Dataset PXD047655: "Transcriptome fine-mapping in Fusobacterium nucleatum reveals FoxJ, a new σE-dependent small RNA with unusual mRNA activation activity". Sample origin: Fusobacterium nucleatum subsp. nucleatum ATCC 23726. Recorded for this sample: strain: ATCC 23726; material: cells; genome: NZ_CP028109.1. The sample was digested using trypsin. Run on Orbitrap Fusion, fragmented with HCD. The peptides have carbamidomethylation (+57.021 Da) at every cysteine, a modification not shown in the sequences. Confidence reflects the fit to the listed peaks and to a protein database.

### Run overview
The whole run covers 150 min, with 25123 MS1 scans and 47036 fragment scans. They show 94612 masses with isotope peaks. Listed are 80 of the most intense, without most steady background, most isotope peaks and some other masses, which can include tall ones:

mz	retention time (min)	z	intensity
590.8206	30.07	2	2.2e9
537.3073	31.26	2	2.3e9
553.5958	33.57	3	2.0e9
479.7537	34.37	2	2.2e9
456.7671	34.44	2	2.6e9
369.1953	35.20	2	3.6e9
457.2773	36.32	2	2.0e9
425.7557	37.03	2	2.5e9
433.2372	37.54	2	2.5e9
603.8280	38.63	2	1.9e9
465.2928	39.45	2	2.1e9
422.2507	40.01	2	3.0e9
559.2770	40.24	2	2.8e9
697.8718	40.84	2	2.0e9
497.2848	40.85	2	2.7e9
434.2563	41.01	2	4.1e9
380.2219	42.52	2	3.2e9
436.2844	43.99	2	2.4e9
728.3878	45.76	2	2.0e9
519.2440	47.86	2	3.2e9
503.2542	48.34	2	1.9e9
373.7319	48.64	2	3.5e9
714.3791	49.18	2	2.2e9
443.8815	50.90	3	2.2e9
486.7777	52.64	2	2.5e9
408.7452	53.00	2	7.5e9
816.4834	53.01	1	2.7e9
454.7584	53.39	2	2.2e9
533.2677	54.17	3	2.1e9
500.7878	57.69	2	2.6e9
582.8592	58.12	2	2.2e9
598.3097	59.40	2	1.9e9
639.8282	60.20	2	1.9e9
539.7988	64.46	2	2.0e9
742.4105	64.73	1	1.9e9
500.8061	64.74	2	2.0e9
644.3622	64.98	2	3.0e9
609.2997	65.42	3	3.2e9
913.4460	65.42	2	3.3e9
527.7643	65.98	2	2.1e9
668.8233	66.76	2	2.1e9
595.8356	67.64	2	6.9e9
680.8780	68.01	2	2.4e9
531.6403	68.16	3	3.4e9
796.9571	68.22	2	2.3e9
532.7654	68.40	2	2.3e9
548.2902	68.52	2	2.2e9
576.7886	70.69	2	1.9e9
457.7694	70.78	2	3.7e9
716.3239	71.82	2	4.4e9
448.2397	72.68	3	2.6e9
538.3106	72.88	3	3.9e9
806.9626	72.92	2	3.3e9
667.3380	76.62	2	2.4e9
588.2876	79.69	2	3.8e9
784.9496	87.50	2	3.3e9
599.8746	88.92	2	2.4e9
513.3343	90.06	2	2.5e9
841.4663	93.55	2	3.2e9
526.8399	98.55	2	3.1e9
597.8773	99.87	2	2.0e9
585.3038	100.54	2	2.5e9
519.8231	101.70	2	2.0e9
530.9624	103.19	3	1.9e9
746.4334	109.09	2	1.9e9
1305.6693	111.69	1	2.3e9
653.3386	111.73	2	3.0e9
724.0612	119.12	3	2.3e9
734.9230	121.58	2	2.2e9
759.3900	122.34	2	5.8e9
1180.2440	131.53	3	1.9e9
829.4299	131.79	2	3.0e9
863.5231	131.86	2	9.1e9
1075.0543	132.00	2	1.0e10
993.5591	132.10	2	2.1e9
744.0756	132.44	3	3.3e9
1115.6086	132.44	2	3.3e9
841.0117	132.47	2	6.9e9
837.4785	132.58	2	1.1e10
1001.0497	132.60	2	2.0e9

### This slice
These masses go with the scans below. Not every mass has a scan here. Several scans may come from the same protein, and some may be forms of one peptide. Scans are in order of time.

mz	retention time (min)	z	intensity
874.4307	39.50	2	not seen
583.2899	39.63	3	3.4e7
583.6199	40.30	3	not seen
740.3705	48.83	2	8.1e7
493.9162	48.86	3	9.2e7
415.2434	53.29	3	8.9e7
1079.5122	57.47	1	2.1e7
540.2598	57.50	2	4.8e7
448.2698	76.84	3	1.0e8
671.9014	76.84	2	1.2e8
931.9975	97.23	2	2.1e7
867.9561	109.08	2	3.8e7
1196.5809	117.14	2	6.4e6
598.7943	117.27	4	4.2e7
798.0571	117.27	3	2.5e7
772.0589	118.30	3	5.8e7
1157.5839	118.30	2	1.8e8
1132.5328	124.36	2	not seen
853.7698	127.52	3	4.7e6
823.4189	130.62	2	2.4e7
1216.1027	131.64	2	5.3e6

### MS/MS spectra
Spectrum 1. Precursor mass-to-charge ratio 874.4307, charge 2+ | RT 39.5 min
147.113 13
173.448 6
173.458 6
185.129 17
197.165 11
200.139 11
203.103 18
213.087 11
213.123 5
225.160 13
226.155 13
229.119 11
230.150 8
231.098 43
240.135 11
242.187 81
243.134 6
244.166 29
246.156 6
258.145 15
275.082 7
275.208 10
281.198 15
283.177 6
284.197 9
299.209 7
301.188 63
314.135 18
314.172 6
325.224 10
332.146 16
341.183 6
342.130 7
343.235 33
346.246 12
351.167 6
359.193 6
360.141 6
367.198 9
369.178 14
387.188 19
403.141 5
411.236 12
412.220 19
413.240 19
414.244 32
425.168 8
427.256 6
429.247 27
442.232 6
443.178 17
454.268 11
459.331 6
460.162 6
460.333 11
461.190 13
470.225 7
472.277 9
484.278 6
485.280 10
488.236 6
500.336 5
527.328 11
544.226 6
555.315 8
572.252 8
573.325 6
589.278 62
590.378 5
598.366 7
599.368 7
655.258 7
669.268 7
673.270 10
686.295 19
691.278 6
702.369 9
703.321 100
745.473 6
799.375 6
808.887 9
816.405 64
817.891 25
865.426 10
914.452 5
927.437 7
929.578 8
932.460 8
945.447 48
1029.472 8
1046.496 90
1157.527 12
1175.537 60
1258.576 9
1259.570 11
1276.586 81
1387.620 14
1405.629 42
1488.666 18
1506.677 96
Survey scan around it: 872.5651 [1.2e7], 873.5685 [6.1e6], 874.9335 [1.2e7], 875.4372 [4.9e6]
Potential peptides:
#1 LKTETETEINCQGPK | 0.99
From: 1-phosphofructokinase (pfkB, D5RB97)
Explained peaks:
| m/z | ion |
|---|---|
| 147.11 | y1 |
| 244.17 | y2 |
| 301.19 | y3 |
| 429.25 | y4 |
| 589.28 | y5 |
| 703.32 | y6 |
| 816.41 | y7 |
| 945.45 | y8 |
| 1046.50 | y9 |
| 1175.54 | y10 |
| 1276.59 | y11 |
| 1405.63 | y12 |
| 1506.68 | y13 |
| 817.89 | y14(2+) |
| 242.19 | b2 |
| 343.24 | b3 |
| 472.28 | b4 |
| 573.33 | b5 |
| 702.37 | b6 |
| 932.46 | b8 |
| 226.16 | y2-18 |
| 283.18 | y3-18 |
| 411.24 | y4-18 |
| 412.22 | y4-17 |
| 572.25 | y5-17 |
| 686.30 | y6-17 |
| 799.38 | y7-17 |
| 927.44 | y8-18 |
| 1029.47 | y9-17 |
| 1157.53 | y10-18 |
| 1258.58 | y11-18 |
| 1259.57 | y11-17 |
| 1387.62 | y12-18 |
| 1488.67 | y13-18 |
| 808.89 | y14-18(2+) |
| 225.16 | b2-17 |
| 325.22 | b3-18 |
| 454.27 | b4-18 |
| 555.32 | b5-18 |
| 914.45 | b8-18 |
| 865.43 | precursor-18(2+) |
| 203.10 | int. TE-28 |
| 213.09 | int. TE-18 |
| 230.15 | int. KT |
| 231.10 | int. TE |
| 243.13 | int. EI |
| 275.08 | int. NC |
| 314.14 | int. TET-18 |
| 332.15 | int. TET |
| 341.18 | int. KTE-18 |
| 342.13 | int. ETE-18 |
| 359.19 | int. KTE |
| 360.14 | int. ETE |
| 403.14 | int. NCQ |
| 460.16 | int. NCQG |
| 461.19 | int. TETE |

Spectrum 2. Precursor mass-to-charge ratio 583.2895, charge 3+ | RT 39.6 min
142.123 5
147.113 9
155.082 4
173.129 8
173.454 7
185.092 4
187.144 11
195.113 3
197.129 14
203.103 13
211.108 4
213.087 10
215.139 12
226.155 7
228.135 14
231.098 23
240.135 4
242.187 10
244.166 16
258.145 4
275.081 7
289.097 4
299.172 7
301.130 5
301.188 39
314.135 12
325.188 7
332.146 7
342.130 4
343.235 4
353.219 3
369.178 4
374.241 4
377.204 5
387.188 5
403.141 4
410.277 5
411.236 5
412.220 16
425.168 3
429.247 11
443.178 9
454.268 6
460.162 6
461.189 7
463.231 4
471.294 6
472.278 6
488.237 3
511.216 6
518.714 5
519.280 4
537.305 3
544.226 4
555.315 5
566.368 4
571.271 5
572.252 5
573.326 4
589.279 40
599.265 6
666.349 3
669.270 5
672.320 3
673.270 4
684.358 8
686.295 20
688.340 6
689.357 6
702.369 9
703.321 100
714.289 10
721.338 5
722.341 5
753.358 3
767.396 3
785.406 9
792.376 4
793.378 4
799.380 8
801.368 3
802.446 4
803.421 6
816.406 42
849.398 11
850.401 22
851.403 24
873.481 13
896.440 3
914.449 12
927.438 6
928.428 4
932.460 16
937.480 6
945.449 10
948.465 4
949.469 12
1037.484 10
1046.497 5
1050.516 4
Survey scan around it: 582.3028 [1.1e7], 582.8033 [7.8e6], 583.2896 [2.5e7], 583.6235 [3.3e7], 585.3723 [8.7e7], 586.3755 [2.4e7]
The same neutral mass as scan 1, at another charge and at about the same time. The peaks in common include scan 1's y2, y3, y4, y5, y6, y7, y8 and y9.
Potential peptides:
#1 LKTETETEINCQGPK | 0.99
From: 1-phosphofructokinase (pfkB, D5RB97)
Explained peaks:
| m/z | ion |
|---|---|
| 147.11 | y1 |
| 244.17 | y2 |
| 301.19 | y3 |
| 429.25 | y4 |
| 589.28 | y5 |
| 703.32 | y6 |
| 816.41 | y7 |
| 945.45 | y8 |
| 1046.50 | y9 |
| 242.19 | b2 |
| 343.24 | b3 |
| 472.28 | b4 |
| 573.33 | b5 |
| 702.37 | b6 |
| 803.42 | b7 |
| 932.46 | b8 |
| 226.16 | y2-18 |
| 411.24 | y4-18 |
| 412.22 | y4-17 |
| 572.25 | y5-17 |
| 686.30 | y6-17 |
| 799.38 | y7-17 |
| 927.44 | y8-18 |
| 928.43 | y8-17 |
| 454.27 | b4-18 |
| 555.32 | b5-18 |
| 684.36 | b6-18 |
| 785.41 | b7-18 |
| 914.45 | b8-18 |
| 792.38 | b14-18(2+) |
| 155.08 | int. GP |
| 203.10 | int. TE-28 |
| 213.09 | int. TE-18 |
| 228.14 | int. IN |
| 231.10 | int. TE |
| 275.08 | int. NC |
| 289.10 | int. CQ |
| 314.14 | int. TET-18 |
| 332.15 | int. TET |
| 403.14 | int. NCQ |
| 460.16 | int. NCQG |
| 461.19 | int. TETE |

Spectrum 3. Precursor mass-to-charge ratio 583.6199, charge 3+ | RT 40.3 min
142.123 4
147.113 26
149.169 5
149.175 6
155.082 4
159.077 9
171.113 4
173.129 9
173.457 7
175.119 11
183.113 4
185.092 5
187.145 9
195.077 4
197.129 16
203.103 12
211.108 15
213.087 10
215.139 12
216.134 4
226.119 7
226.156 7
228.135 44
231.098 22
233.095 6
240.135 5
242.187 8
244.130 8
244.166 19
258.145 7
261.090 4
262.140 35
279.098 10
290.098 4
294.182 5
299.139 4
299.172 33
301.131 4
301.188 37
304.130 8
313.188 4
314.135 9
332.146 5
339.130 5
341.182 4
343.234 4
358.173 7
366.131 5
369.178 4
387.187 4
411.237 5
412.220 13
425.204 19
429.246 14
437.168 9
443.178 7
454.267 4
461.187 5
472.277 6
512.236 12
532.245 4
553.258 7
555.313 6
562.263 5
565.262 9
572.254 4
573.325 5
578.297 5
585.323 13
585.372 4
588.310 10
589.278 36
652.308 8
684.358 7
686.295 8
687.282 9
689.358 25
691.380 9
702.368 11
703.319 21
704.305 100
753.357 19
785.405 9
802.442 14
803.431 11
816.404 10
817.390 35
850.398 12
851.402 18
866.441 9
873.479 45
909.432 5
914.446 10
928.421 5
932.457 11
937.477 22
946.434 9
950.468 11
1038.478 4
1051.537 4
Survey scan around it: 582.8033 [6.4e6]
Compared with scan 1, this peptide measures about 0.99 Da heavier. Recurring here: scan 1's b5, b6, b8, y1, y2, y3, y4 and y5. Shifted by that mass: scan 1's y6 to 704.31, y7 to 817.39, y8 to 946.43.
Potential peptides:
#1 LKTETETEIN(deam)CQGPK | 0.98
From: 1-phosphofructokinase (pfkB, D5RB97)
Explained peaks:
| m/z | ion |
|---|---|
| 147.11 | y1 |
| 244.17 | y2 |
| 301.19 | y3 |
| 429.25 | y4 |
| 589.28 | y5 |
| 704.31 | y6 |
| 817.39 | y7 |
| 946.43 | y8 |
| 242.19 | b2 |
| 343.23 | b3 |
| 472.28 | b4 |
| 573.33 | b5 |
| 702.37 | b6 |
| 932.46 | b8 |
| 226.16 | y2-18 |
| 411.24 | y4-18 |
| 412.22 | y4-17 |
| 572.25 | y5-17 |
| 687.28 | y6-17 |
| 928.42 | y8-18 |
| 454.27 | b4-18 |
| 555.31 | b5-18 |
| 684.36 | b6-18 |
| 785.41 | b7-18 |
| 914.45 | b8-18 |
| 314.14 | int. TET-18 |
| 332.15 | int. TET |
| 461.19 | int. TETE |

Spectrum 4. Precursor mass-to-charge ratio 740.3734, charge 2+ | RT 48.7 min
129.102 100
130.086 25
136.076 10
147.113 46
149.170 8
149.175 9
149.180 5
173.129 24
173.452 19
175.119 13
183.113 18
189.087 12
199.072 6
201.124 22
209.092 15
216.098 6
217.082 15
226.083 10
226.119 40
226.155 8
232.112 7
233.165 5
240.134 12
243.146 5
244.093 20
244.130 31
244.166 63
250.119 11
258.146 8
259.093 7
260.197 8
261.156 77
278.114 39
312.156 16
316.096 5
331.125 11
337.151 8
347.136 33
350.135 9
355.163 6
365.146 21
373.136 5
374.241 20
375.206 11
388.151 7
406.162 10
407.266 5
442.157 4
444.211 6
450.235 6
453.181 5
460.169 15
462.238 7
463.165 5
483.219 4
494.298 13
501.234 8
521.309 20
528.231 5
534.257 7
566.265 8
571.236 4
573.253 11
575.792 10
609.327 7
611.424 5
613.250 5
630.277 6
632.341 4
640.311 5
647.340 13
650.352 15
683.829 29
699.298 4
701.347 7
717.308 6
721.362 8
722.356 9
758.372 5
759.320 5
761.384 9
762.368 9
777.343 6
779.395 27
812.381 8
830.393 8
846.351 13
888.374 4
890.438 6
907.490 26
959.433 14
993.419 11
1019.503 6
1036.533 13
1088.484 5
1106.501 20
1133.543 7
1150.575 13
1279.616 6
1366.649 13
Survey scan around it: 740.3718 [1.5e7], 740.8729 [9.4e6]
Potential peptides:
#1 ISENEKEEFLNK | 0.99
From: 1-phosphofructokinase (pfkB, D5RB97)
Explained peaks:
| m/z | ion |
|---|---|
| 147.11 | y1 |
| 261.16 | y2 |
| 374.24 | y3 |
| 521.31 | y4 |
| 650.35 | y5 |
| 779.40 | y6 |
| 907.49 | y7 |
| 1036.53 | y8 |
| 1150.58 | y9 |
| 575.79 | y9(2+) |
| 1279.62 | y10 |
| 640.31 | y10(2+) |
| 1366.65 | y11 |
| 683.83 | y11(2+) |
| 201.12 | b2 |
| 444.21 | b4 |
| 573.25 | b5 |
| 701.35 | b6 |
| 830.39 | b7 |
| 959.43 | b8 |
| 1106.50 | b9 |
| 129.10 | y1-18 |
| 130.09 | y1-17 |
| 243.15 | y2-18 |
| 244.13 | y2-17 |
| 632.34 | y5-18 |
| 761.38 | y6-18 |
| 762.37 | y6-17 |
| 1019.50 | y8-17 |
| 1133.54 | y9-17 |
| 183.11 | b2-18 |
| 312.16 | b3-18 |
| 812.38 | b7-18 |
| 1088.48 | b9-18 |
| 173.13 | a2 |
| 189.09 | int. SE-28 |
| 199.07 | int. SE-18 |
| 216.10 | int. EN-28 |
| 217.08 | int. SE |
| 226.08 | int. EN-18 |
| 240.13 | int. EK-18 |
| 244.09 | int. EN |
| 258.15 | int. EK |
| 259.09 | int. EE |
| 331.13 | int. SEN |
| 373.14 | int. ENE |
| 375.21 | int. FLN |
| 388.15 | int. EEF-18 |
| 406.16 | int. EEF |
| 460.17 | int. SENE |
| 501.23 | int. ENEK |
| 534.26 | int. KEEF |

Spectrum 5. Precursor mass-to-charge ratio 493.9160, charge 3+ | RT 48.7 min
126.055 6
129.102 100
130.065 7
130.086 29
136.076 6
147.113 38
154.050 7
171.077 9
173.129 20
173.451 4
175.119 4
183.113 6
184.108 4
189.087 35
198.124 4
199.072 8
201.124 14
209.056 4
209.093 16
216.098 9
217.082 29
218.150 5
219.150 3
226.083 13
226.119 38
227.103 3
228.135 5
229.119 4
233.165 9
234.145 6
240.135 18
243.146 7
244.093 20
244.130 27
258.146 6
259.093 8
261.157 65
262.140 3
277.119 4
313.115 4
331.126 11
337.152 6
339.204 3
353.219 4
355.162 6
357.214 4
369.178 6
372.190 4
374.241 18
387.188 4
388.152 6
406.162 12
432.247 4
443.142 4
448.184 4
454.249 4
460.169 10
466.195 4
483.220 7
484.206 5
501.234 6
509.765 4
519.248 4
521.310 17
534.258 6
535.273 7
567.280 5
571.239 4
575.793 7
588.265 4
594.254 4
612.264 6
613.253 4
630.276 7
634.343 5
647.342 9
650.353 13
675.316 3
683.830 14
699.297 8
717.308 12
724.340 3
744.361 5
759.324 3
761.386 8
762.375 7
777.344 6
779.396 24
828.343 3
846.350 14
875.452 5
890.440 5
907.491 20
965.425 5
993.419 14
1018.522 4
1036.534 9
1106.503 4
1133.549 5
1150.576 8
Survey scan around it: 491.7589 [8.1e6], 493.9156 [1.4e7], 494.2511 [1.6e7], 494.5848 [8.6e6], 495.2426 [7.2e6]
The same neutral mass as scan 4, in a different charge state and at about the same time. Recurring here: scan 4's y4, y5, y6, y7, y8, y9, y9(2+) and y11(2+).
Potential peptides:
#1 ISENEKEEFLNK | 0.99
From: 1-phosphofructokinase (pfkB, D5RB97)
Explained peaks:
| m/z | ion |
|---|---|
| 147.11 | y1 |
| 261.16 | y2 |
| 374.24 | y3 |
| 521.31 | y4 |
| 650.35 | y5 |
| 779.40 | y6 |
| 907.49 | y7 |
| 454.25 | y7(2+) |
| 1036.53 | y8 |
| 1150.58 | y9 |
| 575.79 | y9(2+) |
| 683.83 | y11(2+) |
| 201.12 | b2 |
| 1106.50 | b9 |
| 129.10 | y1-18 |
| 130.09 | y1-17 |
| 243.15 | y2-18 |
| 244.13 | y2-17 |
| 357.21 | y3-17 |
| 761.39 | y6-18 |
| 762.38 | y6-17 |
| 1018.52 | y8-18 |
| 509.77 | y8-18(2+) |
| 1133.55 | y9-17 |
| 567.28 | y9-17(2+) |
| 675.32 | y11-17(2+) |
| 183.11 | b2-18 |
| 173.13 | a2 |
| 313.12 | int. SEN-18 |
| 331.13 | int. SEN |
| 369.18 | int. EKE-18 |
| 372.19 | int. NEK |
| 387.19 | int. EKE |
| 388.15 | int. EEF-18 |
| 406.16 | int. EEF |
| 460.17 | int. SENE |
| 501.23 | int. ENEK |
| 519.25 | int. EEFL |
| 534.26 | int. KEEF |

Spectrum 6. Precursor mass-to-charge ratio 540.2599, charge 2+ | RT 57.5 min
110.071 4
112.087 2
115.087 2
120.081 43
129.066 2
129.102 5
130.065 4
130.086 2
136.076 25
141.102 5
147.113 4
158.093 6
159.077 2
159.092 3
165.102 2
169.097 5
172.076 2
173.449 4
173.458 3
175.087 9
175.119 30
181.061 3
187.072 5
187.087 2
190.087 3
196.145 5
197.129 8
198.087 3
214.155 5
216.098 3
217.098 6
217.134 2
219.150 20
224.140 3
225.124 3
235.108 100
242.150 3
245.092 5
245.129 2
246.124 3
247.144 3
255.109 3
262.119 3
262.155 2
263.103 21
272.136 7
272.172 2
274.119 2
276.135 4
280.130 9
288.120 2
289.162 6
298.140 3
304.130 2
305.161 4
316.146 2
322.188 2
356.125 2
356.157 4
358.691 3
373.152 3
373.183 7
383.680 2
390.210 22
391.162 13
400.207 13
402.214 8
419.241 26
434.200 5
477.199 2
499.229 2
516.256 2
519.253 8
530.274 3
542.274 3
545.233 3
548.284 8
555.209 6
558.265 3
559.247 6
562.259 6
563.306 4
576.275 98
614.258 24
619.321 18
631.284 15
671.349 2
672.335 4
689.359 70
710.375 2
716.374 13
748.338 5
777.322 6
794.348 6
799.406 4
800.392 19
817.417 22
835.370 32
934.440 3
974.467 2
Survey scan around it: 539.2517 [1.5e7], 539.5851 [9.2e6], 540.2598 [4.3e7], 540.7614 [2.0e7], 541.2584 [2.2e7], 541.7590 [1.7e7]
Potential peptides:
#1 DFQLGETNR | 0.99
From: 1-phosphofructokinase (pfkB, D5RB97)
Explained peaks:
| m/z | ion |
|---|---|
| 175.12 | y1 |
| 289.16 | y2 |
| 390.21 | y3 |
| 519.25 | y4 |
| 576.28 | y5 |
| 689.36 | y6 |
| 817.42 | y7 |
| 263.10 | b2 |
| 391.16 | b3 |
| 158.09 | y1-17 |
| 272.14 | y2-17 |
| 373.18 | y3-17 |
| 558.27 | y5-18 |
| 559.25 | y5-17 |
| 280.13 | y5-17(2+) |
| 671.35 | y6-18 |
| 672.34 | y6-17 |
| 799.41 | y7-18 |
| 800.39 | y7-17 |
| 400.21 | y7-18(2+) |
| 245.09 | b2-18 |
| 373.15 | b3-18 |
| 235.11 | a2 |
| 159.08 | int. GE-28 |
| 187.07 | int. GE |
| 198.09 | int. TN-18 |
| 214.16 | int. QL-28 |
| 216.10 | int. TN |
| 242.15 | int. QL |
| 276.14 | int. FQ |
| 288.12 | int. GET |
| 112.09 | imm. R-17 |
| 120.08 | imm. F |
Likely co-fragmented peptide: FVSWQSGDR (2+, m/z 541.26): b2 247.14, y4 434.20, y5 562.26, y6 748.34, y7 835.37, y8 934.44

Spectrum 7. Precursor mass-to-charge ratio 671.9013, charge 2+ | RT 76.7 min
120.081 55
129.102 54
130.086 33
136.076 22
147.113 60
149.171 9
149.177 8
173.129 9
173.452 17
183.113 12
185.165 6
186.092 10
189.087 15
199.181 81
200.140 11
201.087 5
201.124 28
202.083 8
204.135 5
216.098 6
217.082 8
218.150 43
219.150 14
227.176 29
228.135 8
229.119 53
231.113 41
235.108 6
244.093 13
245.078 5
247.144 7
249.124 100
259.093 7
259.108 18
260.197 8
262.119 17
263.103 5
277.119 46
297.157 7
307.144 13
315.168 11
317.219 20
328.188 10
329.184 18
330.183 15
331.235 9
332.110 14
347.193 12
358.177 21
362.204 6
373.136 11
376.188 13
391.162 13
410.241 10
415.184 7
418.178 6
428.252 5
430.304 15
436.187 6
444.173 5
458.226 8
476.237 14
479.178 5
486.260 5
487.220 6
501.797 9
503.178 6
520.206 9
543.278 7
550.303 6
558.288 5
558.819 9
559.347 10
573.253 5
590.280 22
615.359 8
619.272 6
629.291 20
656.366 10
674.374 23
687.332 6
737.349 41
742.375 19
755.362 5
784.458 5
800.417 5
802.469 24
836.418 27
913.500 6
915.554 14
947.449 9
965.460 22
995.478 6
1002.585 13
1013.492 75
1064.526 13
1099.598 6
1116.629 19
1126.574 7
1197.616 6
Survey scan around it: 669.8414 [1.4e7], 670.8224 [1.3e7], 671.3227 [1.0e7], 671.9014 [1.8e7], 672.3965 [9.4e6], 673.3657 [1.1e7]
Potential peptides:
#1 LLNSLKDEIGLK | 0.99
From: Glutamate--tRNA ligase (gltX, Q8RDZ8)
Explained peaks:
| m/z | ion |
|---|---|
| 147.11 | y1 |
| 260.20 | y2 |
| 317.22 | y3 |
| 430.30 | y4 |
| 559.35 | y5 |
| 674.37 | y6 |
| 802.47 | y7 |
| 915.55 | y8 |
| 1002.59 | y9 |
| 501.80 | y9(2+) |
| 1116.63 | y10 |
| 558.82 | y10(2+) |
| 615.36 | y11(2+) |
| 227.18 | b2 |
| 428.25 | b4 |
| 784.46 | b7 |
| 913.50 | b8 |
| 129.10 | y1-18 |
| 130.09 | y1-17 |
| 656.37 | y6-18 |
| 1099.60 | y10-17 |
| 550.30 | y10-17(2+) |
| 410.24 | b4-18 |
| 199.18 | a2 |
| 297.16 | int. LNS-18 |
| 315.17 | int. LNS |
| 415.18 | int. DEIG |
| 486.26 | int. LKDE |

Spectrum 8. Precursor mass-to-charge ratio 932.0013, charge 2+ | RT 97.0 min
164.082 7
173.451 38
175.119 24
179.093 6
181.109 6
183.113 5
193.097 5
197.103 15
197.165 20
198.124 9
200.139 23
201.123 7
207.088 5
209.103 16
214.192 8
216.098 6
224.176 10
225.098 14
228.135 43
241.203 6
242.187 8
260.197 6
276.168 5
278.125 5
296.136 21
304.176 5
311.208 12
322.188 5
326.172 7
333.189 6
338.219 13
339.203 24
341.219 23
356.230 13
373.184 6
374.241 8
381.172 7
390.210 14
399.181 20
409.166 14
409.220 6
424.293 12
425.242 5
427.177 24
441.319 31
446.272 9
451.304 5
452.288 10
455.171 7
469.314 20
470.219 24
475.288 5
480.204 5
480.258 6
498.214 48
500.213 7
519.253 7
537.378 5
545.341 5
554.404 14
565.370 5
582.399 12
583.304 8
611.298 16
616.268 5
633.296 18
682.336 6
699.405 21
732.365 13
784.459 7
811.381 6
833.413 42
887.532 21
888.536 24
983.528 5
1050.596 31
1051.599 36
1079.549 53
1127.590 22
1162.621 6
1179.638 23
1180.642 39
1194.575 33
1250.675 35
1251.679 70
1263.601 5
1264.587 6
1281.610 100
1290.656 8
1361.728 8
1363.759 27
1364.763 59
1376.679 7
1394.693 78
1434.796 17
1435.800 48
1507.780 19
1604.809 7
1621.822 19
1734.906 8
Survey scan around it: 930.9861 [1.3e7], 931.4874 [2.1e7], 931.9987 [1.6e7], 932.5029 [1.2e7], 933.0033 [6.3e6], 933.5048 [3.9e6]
Potential peptides:
#1 KLNILSDFVTVNENTR | 0.99
From: 1-phosphofructokinase (pfkB, D5RB97)
Explained peaks:
| m/z | ion |
|---|---|
| 175.12 | y1 |
| 276.17 | y2 |
| 390.21 | y3 |
| 519.25 | y4 |
| 633.30 | y5 |
| 732.37 | y6 |
| 833.41 | y7 |
| 1079.55 | y9 |
| 1194.58 | y10 |
| 1281.61 | y11 |
| 1394.69 | y12 |
| 1507.78 | y13 |
| 1621.82 | y14 |
| 1734.91 | y15 |
| 242.19 | b2 |
| 356.23 | b3 |
| 469.31 | b4 |
| 582.40 | b5 |
| 784.46 | b7 |
| 373.18 | y3-17 |
| 616.27 | y5-17 |
| 1263.60 | y11-18 |
| 1264.59 | y11-17 |
| 1376.68 | y12-18 |
| 224.18 | b2-18 |
| 338.22 | b3-18 |
| 339.20 | b3-17 |
| 451.30 | b4-18 |
| 452.29 | b4-17 |
| 565.37 | b5-17 |
| 214.19 | a2 |
| 441.32 | a4 |
| 554.40 | a5 |
| 341.22 | int. LNI |
Likely co-fragmented peptide: AMSHALAEYGATLVLASR (2+, m/z 930.98): y3 333.19, b4 427.18, y4 446.27, b5 498.21, y5 545.34, b6 611.30, b7 682.34, b8 811.38, y9 887.53, y10 1050.60, y11 1179.64, y12 1250.68, y13 1363.76, y14 1434.80

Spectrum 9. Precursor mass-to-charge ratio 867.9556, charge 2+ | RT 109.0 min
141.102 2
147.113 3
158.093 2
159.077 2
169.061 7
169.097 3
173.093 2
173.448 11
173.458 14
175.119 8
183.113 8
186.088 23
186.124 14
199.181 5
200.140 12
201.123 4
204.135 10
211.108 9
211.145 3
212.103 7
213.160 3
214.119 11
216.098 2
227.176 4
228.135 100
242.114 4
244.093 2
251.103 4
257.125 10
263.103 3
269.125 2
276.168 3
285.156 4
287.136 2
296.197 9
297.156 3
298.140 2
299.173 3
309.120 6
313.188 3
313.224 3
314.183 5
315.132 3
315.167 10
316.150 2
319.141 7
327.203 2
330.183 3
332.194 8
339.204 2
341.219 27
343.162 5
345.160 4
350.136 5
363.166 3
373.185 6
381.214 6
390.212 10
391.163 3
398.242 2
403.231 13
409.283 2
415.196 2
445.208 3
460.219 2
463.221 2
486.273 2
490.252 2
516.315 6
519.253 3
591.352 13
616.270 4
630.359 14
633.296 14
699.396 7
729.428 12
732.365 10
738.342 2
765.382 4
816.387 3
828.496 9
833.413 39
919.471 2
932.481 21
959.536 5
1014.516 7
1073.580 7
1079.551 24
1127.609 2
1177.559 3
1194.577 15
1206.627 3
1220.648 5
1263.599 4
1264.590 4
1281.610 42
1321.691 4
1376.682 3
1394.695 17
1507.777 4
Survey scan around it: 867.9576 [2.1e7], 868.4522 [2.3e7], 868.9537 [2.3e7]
Relative to scan 8, the neutral mass is about 128.09 Da lighter. The peaks in common include that scan's y5, y6, y7, y9, y10, y11, y12 and y13. Moved by the same mass: scan 8's b3 to 228.14 (b2 here), b4 to 341.22 (b3 here).
Potential peptides:
#1 LNILSDFVTVNENTR | 0.99
From: 1-phosphofructokinase (pfkB, D5RB97)
Explained peaks:
| m/z | ion |
|---|---|
| 175.12 | y1 |
| 276.17 | y2 |
| 390.21 | y3 |
| 519.25 | y4 |
| 633.30 | y5 |
| 732.37 | y6 |
| 833.41 | y7 |
| 932.48 | y8 |
| 1079.55 | y9 |
| 1194.58 | y10 |
| 1281.61 | y11 |
| 1394.70 | y12 |
| 1507.78 | y13 |
| 228.14 | b2 |
| 341.22 | b3 |
| 158.09 | y1-17 |
| 373.19 | y3-17 |
| 616.27 | y5-17 |
| 816.39 | y7-17 |
| 1177.56 | y10-17 |
| 1263.60 | y11-18 |
| 1264.59 | y11-17 |
| 1376.68 | y12-18 |
| 211.11 | b2-17 |
| 200.14 | a2 |
| 313.22 | a3 |
| 183.11 | int. LS-18 |
| 186.12 | int. VN-28 |
| 199.18 | int. IL-28 |
| 201.12 | int. LS |
| 214.12 | int. VN |
| 216.10 | int. NT |
| 227.18 | int. IL |
| 244.09 | int. NE |
| 263.10 | int. DF |
| 297.16 | int. TVN-18 |
| 298.14 | int. LSD-18 |
| 315.17 | int. TVN |
| 316.15 | int. LSD |
| 343.16 | int. VNE |
| 350.14 | int. SDF |
| 463.22 | int. LSDF |
Likely co-fragmented peptide: GQASATFNMVVNLAQGK (2+, m/z 868.45): y1 147.11, b2 186.09, y2 204.14, b3 257.13, y3 332.19, y4 403.23, b5 415.20, y5 516.32, y6 630.36, y7 729.43, y8 828.50, y9 959.54, y10 1073.58, y11 1220.65, y12 1321.69

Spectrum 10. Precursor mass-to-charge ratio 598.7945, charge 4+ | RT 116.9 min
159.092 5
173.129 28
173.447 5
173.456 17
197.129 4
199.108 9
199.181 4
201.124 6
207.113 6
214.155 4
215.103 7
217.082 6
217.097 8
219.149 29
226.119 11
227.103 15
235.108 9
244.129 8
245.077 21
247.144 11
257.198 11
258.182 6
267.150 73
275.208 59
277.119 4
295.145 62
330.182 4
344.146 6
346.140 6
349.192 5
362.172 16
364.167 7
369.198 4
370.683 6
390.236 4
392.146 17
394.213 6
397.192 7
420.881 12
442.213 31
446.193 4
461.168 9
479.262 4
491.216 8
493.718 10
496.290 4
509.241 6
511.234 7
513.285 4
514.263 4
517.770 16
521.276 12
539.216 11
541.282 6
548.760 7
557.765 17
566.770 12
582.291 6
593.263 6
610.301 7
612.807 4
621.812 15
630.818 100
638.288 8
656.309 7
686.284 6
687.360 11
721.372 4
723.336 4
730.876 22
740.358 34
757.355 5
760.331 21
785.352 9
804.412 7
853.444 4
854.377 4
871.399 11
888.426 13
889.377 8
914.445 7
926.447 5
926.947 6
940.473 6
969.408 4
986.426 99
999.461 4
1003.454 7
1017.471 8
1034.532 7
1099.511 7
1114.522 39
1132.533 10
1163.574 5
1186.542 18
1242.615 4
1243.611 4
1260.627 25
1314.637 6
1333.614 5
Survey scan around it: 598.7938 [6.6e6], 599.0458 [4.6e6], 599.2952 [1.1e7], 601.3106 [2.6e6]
Potential peptides:
#1 FFFVDEFSLPELREDMDKK | 0.99
From: Glutamate--tRNA ligase (gltX, Q8RDZ8)
Explained peaks:
| m/z | ion |
|---|---|
| 275.21 | y2 |
| 390.24 | y3 |
| 521.28 | y4 |
| 1034.53 | y8 |
| 517.77 | y8(2+) |
| 1163.57 | y9 |
| 582.29 | y9(2+) |
| 1260.63 | y10 |
| 630.82 | y10(2+) |
| 420.88 | y10(3+) |
| 687.36 | y11(2+) |
| 730.88 | y12(2+) |
| 804.41 | y13(2+) |
| 926.45 | y15(2+) |
| 295.15 | b2 |
| 442.21 | b3 |
| 541.28 | b4 |
| 656.31 | b5 |
| 785.35 | b6 |
| 1132.53 | b9 |
| 257.20 | y2-18 |
| 258.18 | y2-17 |
| 1242.62 | y10-18 |
| 1243.61 | y10-17 |
| 621.81 | y10-18(2+) |
| 1114.52 | b9-18 |
| 267.15 | a2 |
| 513.29 | a4 |
| 757.36 | a6 |
| 173.13 | int. SL-28 |
| 199.11 | int. PE-28 |
| 201.12 | int. SL |
| 207.11 | int. FS-28 |
| 215.10 | int. VD |
| 217.08 | int. DE-28 |
| 217.10 | int. FS-18 |
| 219.15 | int. FV-28 |
| 227.10 | int. PE |
| 235.11 | int. FS |
| 244.13 | int. DK |
| 245.08 | int. DE |
| 247.14 | int. FV |
| 277.12 | int. EF |
| 344.15 | int. VDE |
| 362.17 | int. FVD |
| 392.15 | int. DEF |
| 394.21 | int. FFV |
| 491.22 | int. FVDE |
| 496.29 | int. PELR |
| 509.24 | int. FFVD |
| 514.26 | int. LRED |
| 740.36 | int. PELRED |
| 926.95 | y15(2+) 13C |

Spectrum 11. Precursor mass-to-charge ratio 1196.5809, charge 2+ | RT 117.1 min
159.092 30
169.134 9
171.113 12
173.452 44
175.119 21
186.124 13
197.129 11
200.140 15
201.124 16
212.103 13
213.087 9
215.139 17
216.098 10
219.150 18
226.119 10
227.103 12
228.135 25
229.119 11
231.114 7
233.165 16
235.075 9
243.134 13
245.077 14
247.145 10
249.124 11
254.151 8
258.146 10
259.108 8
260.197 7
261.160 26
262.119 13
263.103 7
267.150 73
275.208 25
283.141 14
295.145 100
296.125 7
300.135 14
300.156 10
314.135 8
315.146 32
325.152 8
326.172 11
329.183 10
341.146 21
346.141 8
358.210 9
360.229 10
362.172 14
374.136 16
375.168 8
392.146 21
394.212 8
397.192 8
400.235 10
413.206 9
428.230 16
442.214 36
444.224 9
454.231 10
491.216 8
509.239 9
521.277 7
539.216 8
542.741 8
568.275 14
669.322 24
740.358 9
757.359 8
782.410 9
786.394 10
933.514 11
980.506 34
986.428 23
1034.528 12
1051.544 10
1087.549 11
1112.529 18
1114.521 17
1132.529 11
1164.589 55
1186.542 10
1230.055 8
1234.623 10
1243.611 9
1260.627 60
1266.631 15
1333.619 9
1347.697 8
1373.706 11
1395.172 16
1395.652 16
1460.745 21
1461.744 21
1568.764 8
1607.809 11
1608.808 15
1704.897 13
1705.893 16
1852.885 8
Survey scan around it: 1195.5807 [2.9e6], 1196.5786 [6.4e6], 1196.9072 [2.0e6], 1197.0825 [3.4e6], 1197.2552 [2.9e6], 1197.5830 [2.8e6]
The same neutral mass as scan 10, at another charge and at about the same time. The peaks in common include scan 10's b2, b3, b9, y2, y4, y8 and y10.
Potential peptides:
#1 FFFVDEFSLPELREDMDKK | 0.99
From: Glutamate--tRNA ligase (gltX, Q8RDZ8)
Explained peaks:
| m/z | ion |
|---|---|
| 275.21 | y2 |
| 521.28 | y4 |
| 1034.53 | y8 |
| 1260.63 | y10 |
| 1373.71 | y11 |
| 1460.75 | y12 |
| 1607.81 | y13 |
| 295.15 | b2 |
| 442.21 | b3 |
| 1132.53 | b9 |
| 1243.61 | y10-17 |
| 1114.52 | b9-18 |
| 267.15 | a2 |
| 362.17 | int. FVD |
| 374.14 | int. DEF-18 |
| 375.17 | int. MDK |
| 392.15 | int. DEF |
| 394.21 | int. FFV |
| 491.22 | int. FVDE |
| 509.24 | int. FFVD |
| 740.36 | int. PELRED |
| 1461.74 | y12 13C |
| 1608.81 | y13 13C |

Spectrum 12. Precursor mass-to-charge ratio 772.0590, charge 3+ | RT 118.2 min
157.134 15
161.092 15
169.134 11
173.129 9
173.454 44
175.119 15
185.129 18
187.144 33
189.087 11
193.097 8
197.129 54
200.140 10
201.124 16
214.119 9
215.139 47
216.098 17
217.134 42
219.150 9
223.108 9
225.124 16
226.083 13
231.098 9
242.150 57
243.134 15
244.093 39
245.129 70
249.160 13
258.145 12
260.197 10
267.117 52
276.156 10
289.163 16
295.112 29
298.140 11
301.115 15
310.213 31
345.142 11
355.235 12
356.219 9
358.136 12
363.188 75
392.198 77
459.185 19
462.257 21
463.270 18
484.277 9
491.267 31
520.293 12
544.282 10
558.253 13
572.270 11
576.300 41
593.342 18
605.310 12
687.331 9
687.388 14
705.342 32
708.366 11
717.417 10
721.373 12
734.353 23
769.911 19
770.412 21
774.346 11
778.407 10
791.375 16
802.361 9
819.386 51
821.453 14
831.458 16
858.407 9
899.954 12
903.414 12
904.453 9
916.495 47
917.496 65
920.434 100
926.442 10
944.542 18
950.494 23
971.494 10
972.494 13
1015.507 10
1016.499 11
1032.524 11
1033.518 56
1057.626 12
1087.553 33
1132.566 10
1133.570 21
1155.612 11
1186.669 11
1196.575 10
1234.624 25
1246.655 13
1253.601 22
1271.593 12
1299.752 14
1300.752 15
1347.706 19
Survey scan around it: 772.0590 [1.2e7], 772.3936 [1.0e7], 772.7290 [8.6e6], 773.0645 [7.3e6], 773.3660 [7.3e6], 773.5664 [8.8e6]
Potential peptides:
#1 LTIPFFVNEGYLTNENVSEK | 0.99
From: Glutamate--tRNA ligase (gltX, Q8RDZ8)
Explained peaks:
| m/z | ion |
|---|---|
| 276.16 | y2 |
| 363.19 | y3 |
| 462.26 | y4 |
| 576.30 | y5 |
| 705.34 | y6 |
| 819.39 | y7 |
| 920.43 | y8 |
| 1033.52 | y9 |
| 1196.58 | y10 |
| 1253.60 | y11 |
| 215.14 | b2 |
| 258.15 | y2-18 |
| 687.33 | y6-18 |
| 802.36 | y7-17 |
| 903.41 | y8-17 |
| 1015.51 | y9-18 |
| 1016.50 | y9-17 |
| 197.13 | b2-18 |
| 310.21 | b3-18 |
| 187.14 | a2 |
| 301.12 | int. NEG |
| 345.14 | int. TNE |
| 358.14 | int. NEN |
| 392.20 | int. PFF |
| 459.19 | int. TNEN |
| 491.27 | int. PFFV |
| 605.31 | int. PFFVN |
| 734.35 | int. PFFVNE |

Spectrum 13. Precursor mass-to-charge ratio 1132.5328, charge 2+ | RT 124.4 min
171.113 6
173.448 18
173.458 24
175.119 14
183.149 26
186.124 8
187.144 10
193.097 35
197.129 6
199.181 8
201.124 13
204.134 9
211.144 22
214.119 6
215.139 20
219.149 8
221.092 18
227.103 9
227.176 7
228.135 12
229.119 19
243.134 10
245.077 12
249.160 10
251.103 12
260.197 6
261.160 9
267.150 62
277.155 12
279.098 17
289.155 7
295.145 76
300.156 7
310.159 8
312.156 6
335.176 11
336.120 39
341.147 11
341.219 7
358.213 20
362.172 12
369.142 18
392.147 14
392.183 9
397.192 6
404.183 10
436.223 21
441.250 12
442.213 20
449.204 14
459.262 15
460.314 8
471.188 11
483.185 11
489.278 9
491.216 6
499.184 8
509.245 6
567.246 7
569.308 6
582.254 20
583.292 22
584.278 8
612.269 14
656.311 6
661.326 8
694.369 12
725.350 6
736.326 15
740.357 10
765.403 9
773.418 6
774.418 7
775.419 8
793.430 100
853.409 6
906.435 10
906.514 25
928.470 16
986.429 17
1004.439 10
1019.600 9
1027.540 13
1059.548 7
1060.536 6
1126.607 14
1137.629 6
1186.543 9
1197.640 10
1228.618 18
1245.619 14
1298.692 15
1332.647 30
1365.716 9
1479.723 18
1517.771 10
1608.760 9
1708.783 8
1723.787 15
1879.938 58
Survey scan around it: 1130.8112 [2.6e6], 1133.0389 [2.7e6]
Compared with scan 11, the neutral mass is about 128.10 Da lighter. Shared peaks include scan 11's b2 and b3. Moved by the same mass: that scan's y8 to 906.44 (y7 here), y11 to 1245.62 (y10 here), y12 to 1332.65 (y11 here), y13 to 1479.72 (y12 here).
Potential peptides:
#1 FFFVDEFSLPELREDMDK | 0.90
From: Glutamate--tRNA ligase (gltX, Q8RDZ8)
Explained peaks:
| m/z | ion |
|---|---|
| 906.44 | y7 |
| 1245.62 | y10 |
| 1332.65 | y11 |
| 1479.72 | y12 |
| 740.36 | y12(2+) |
| 1608.76 | y13 |
| 1723.79 | y14 |
| 295.15 | b2 |
| 442.21 | b3 |
| 656.31 | b5 |
| 267.15 | a2 |

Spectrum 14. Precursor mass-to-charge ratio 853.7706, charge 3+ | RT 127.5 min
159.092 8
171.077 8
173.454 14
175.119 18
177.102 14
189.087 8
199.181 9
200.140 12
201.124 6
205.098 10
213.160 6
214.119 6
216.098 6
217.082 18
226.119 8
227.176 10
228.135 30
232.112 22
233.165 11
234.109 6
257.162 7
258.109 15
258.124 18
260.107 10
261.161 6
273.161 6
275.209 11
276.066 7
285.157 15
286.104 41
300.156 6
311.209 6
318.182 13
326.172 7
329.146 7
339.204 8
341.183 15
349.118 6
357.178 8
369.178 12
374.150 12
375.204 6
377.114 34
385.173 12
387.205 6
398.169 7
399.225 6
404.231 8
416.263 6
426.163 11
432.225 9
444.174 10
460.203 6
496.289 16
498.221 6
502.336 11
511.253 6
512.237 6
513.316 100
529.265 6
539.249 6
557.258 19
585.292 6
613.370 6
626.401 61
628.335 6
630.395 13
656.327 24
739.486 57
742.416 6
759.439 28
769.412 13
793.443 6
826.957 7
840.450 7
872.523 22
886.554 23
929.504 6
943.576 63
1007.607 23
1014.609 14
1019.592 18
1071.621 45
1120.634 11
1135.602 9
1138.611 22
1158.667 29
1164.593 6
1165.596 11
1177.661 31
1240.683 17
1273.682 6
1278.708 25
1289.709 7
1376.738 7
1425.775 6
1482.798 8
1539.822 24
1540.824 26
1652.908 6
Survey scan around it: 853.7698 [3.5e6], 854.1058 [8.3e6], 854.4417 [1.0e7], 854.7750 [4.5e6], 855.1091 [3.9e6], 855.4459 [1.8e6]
Potential peptides:
#1 TDCVNLGFLGGFTGTFIEQNLKK | 0.99
From: 1-phosphofructokinase (pfkB, D5RB97)
Explained peaks:
| m/z | ion |
|---|---|
| 275.21 | y2 |
| 502.34 | y4 |
| 630.40 | y5 |
| 759.44 | y6 |
| 872.52 | y7 |
| 1019.59 | y8 |
| 1120.63 | y9 |
| 1177.66 | y10 |
| 1278.71 | y11 |
| 1425.78 | y12 |
| 1482.80 | y13 |
| 1539.82 | y14 |
| 1652.91 | y15 |
| 826.96 | y15(2+) |
| 217.08 | b2 |
| 377.11 | b3 |
| 613.37 | y5-17 |
| 742.42 | y6-17 |
| 189.09 | a2 |
| 349.12 | a3 |
| 228.14 | int. LGG |
| 285.16 | int. NLG |
| 318.18 | int. LGF |
| 374.15 | int. CVN |
| 375.20 | int. GFLG |
| 432.23 | int. NLGF |
| 1540.82 | y14 13C |

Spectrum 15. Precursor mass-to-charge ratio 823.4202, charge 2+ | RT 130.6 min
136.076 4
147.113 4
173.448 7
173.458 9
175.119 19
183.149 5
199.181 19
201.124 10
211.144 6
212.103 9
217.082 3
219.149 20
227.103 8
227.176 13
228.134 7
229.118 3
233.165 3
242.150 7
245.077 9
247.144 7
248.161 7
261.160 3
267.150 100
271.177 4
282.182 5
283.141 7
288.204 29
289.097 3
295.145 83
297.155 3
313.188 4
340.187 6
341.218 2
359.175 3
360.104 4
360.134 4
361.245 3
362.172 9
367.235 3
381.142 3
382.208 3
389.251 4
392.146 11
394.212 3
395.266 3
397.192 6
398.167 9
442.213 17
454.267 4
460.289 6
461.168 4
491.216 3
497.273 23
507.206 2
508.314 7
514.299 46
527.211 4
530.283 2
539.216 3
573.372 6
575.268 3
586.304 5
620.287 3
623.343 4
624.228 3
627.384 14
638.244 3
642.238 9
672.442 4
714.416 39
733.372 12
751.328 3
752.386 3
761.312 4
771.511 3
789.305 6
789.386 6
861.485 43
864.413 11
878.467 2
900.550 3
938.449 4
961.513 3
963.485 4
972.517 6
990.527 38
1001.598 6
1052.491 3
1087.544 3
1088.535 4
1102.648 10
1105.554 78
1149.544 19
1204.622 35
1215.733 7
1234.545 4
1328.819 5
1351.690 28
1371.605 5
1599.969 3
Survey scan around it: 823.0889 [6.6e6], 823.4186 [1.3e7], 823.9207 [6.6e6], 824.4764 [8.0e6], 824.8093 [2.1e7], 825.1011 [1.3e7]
Against scan 13, this peptide measures about 618.23 Da lighter. Recurring here: that scan's b2 and b3. Shifted by that mass: that scan's y7 to 288.20 (y2 here), y10 to 627.38 (y5 here), y11 to 714.42 (y6 here), y12 to 861.49 (y7 here), y13 to 990.53 (y8 here).
Potential peptides:
#1 FFFVDEFSLPELR | 0.99
From: Glutamate--tRNA ligase (gltX, Q8RDZ8)
Explained peaks:
| m/z | ion |
|---|---|
| 175.12 | y1 |
| 288.20 | y2 |
| 514.30 | y4 |
| 627.38 | y5 |
| 714.42 | y6 |
| 861.49 | y7 |
| 990.53 | y8 |
| 1105.55 | y9 |
| 1204.62 | y10 |
| 1351.69 | y11 |
| 295.15 | b2 |
| 442.21 | b3 |
| 271.18 | y2-17 |
| 497.27 | y4-17 |
| 972.52 | y8-18 |
| 1087.54 | y9-18 |
| 1088.54 | y9-17 |
| 267.15 | a2 |
| 183.15 | int. LP-28 |
| 201.12 | int. SL |
| 211.14 | int. LP |
| 217.08 | int. DE-28 |
| 219.15 | int. FV-28 |
| 227.10 | int. PE |
| 245.08 | int. DE |
| 247.14 | int. FV |
| 340.19 | int. LPE |
| 362.17 | int. FVD |
| 392.15 | int. DEF |
| 394.21 | int. FFV |
| 491.22 | int. FVDE |

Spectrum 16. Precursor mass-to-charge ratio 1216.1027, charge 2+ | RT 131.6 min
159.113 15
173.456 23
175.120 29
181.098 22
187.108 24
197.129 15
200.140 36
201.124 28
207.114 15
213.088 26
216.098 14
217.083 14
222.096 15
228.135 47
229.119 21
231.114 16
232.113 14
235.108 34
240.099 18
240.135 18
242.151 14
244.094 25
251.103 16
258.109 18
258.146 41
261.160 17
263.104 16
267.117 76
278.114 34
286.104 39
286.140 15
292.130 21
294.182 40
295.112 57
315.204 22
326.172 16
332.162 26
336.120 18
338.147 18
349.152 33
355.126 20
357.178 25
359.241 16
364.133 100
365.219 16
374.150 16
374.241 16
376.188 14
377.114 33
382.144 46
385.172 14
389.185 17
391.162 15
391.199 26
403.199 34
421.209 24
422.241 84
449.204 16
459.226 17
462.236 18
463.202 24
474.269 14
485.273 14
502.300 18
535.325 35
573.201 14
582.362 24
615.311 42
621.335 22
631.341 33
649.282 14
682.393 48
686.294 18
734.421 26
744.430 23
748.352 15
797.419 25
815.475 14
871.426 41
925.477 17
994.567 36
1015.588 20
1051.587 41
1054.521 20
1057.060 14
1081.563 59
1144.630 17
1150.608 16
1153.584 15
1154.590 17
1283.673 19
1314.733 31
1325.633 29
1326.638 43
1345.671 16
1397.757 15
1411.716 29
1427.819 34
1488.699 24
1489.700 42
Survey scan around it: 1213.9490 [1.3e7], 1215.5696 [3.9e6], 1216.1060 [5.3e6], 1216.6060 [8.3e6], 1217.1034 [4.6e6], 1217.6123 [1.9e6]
Compared with scan 14, this peptide measures about 128.10 Da lighter. The peaks in common include scan 14's b2 and b3. Shifted by that mass: that scan's y4 to 374.24 (y3 here), y5 to 502.30 (y4 here), y6 to 631.34 (y5 here), y7 to 744.43 (y6 here), y11 to 1150.61 (y10 here).
Potential peptides:
#1 TDCVNLGFLGGFTGTFIEQNLK | 0.90
From: 1-phosphofructokinase (pfkB, D5RB97)
Explained peaks:
| m/z | ion |
|---|---|
| 374.24 | y3 |
| 502.30 | y4 |
| 631.34 | y5 |
| 744.43 | y6 |
| 1150.61 | y10 |
| 1411.72 | y13 |
| 217.08 | b2 |
| 377.11 | b3 |
| 485.27 | y4-17 |
| 573.20 | b5-17 |
Likely co-fragmented peptide: MYSVAYNIYGDVEQDFIGAFK (2+, m/z 1215.57): y2 294.18, b2 295.11, y3 365.22, b3 382.14, y4 422.24, y5 535.33, y6 682.39, y7 797.42, y8 925.48, y9 1054.52, y12 1325.63, y13 1488.70

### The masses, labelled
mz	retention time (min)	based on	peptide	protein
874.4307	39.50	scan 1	LKTETETEINCQGPK	pfkB
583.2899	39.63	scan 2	LKTETETEINCQGPK	pfkB
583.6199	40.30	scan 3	LKTETETEIN(deam)CQGPK	pfkB
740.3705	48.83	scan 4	ISENEKEEFLNK	pfkB
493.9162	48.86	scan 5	ISENEKEEFLNK	pfkB
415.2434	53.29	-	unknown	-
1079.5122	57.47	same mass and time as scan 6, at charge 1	DFQLGETNR	pfkB
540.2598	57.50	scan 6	DFQLGETNR	pfkB
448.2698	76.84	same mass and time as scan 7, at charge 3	LLNSLKDEIGLK	gltX
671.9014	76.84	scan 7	LLNSLKDEIGLK	gltX
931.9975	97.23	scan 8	KLNILSDFVTVNENTR	pfkB
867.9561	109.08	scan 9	LNILSDFVTVNENTR	pfkB
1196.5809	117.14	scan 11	FFFVDEFSLPELREDMDKK	gltX
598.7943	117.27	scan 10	FFFVDEFSLPELREDMDKK	gltX
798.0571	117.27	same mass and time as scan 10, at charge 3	FFFVDEFSLPELREDMDKK	gltX
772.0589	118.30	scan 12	LTIPFFVNEGYLTNENVSEK	gltX
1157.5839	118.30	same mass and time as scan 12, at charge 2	LTIPFFVNEGYLTNENVSEK	gltX
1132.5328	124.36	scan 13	FFFVDEFSLPELREDMDK	gltX
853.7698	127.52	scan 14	TDCVNLGFLGGFTGTFIEQNLKK	pfkB
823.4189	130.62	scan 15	FFFVDEFSLPELR	gltX
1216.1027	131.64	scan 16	TDCVNLGFLGGFTGTFIEQNLK	pfkB

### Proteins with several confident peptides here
- Scans 1, 2, 3, 4, 5, 6, 8, 9, 14 and 16: 7 peptides of 1-phosphofructokinase (pfkB, D5RB97). These scans cover residues 24-32, 56-93 and 98-124 of its 314 residues.
- Scans 7, 10, 11, 12, 13 and 15: 5 peptides of Glutamate--tRNA ligase (gltX, Q8RDZ8). These scans cover residues 342-361, 389-407 and 415-426 of its 510 residues.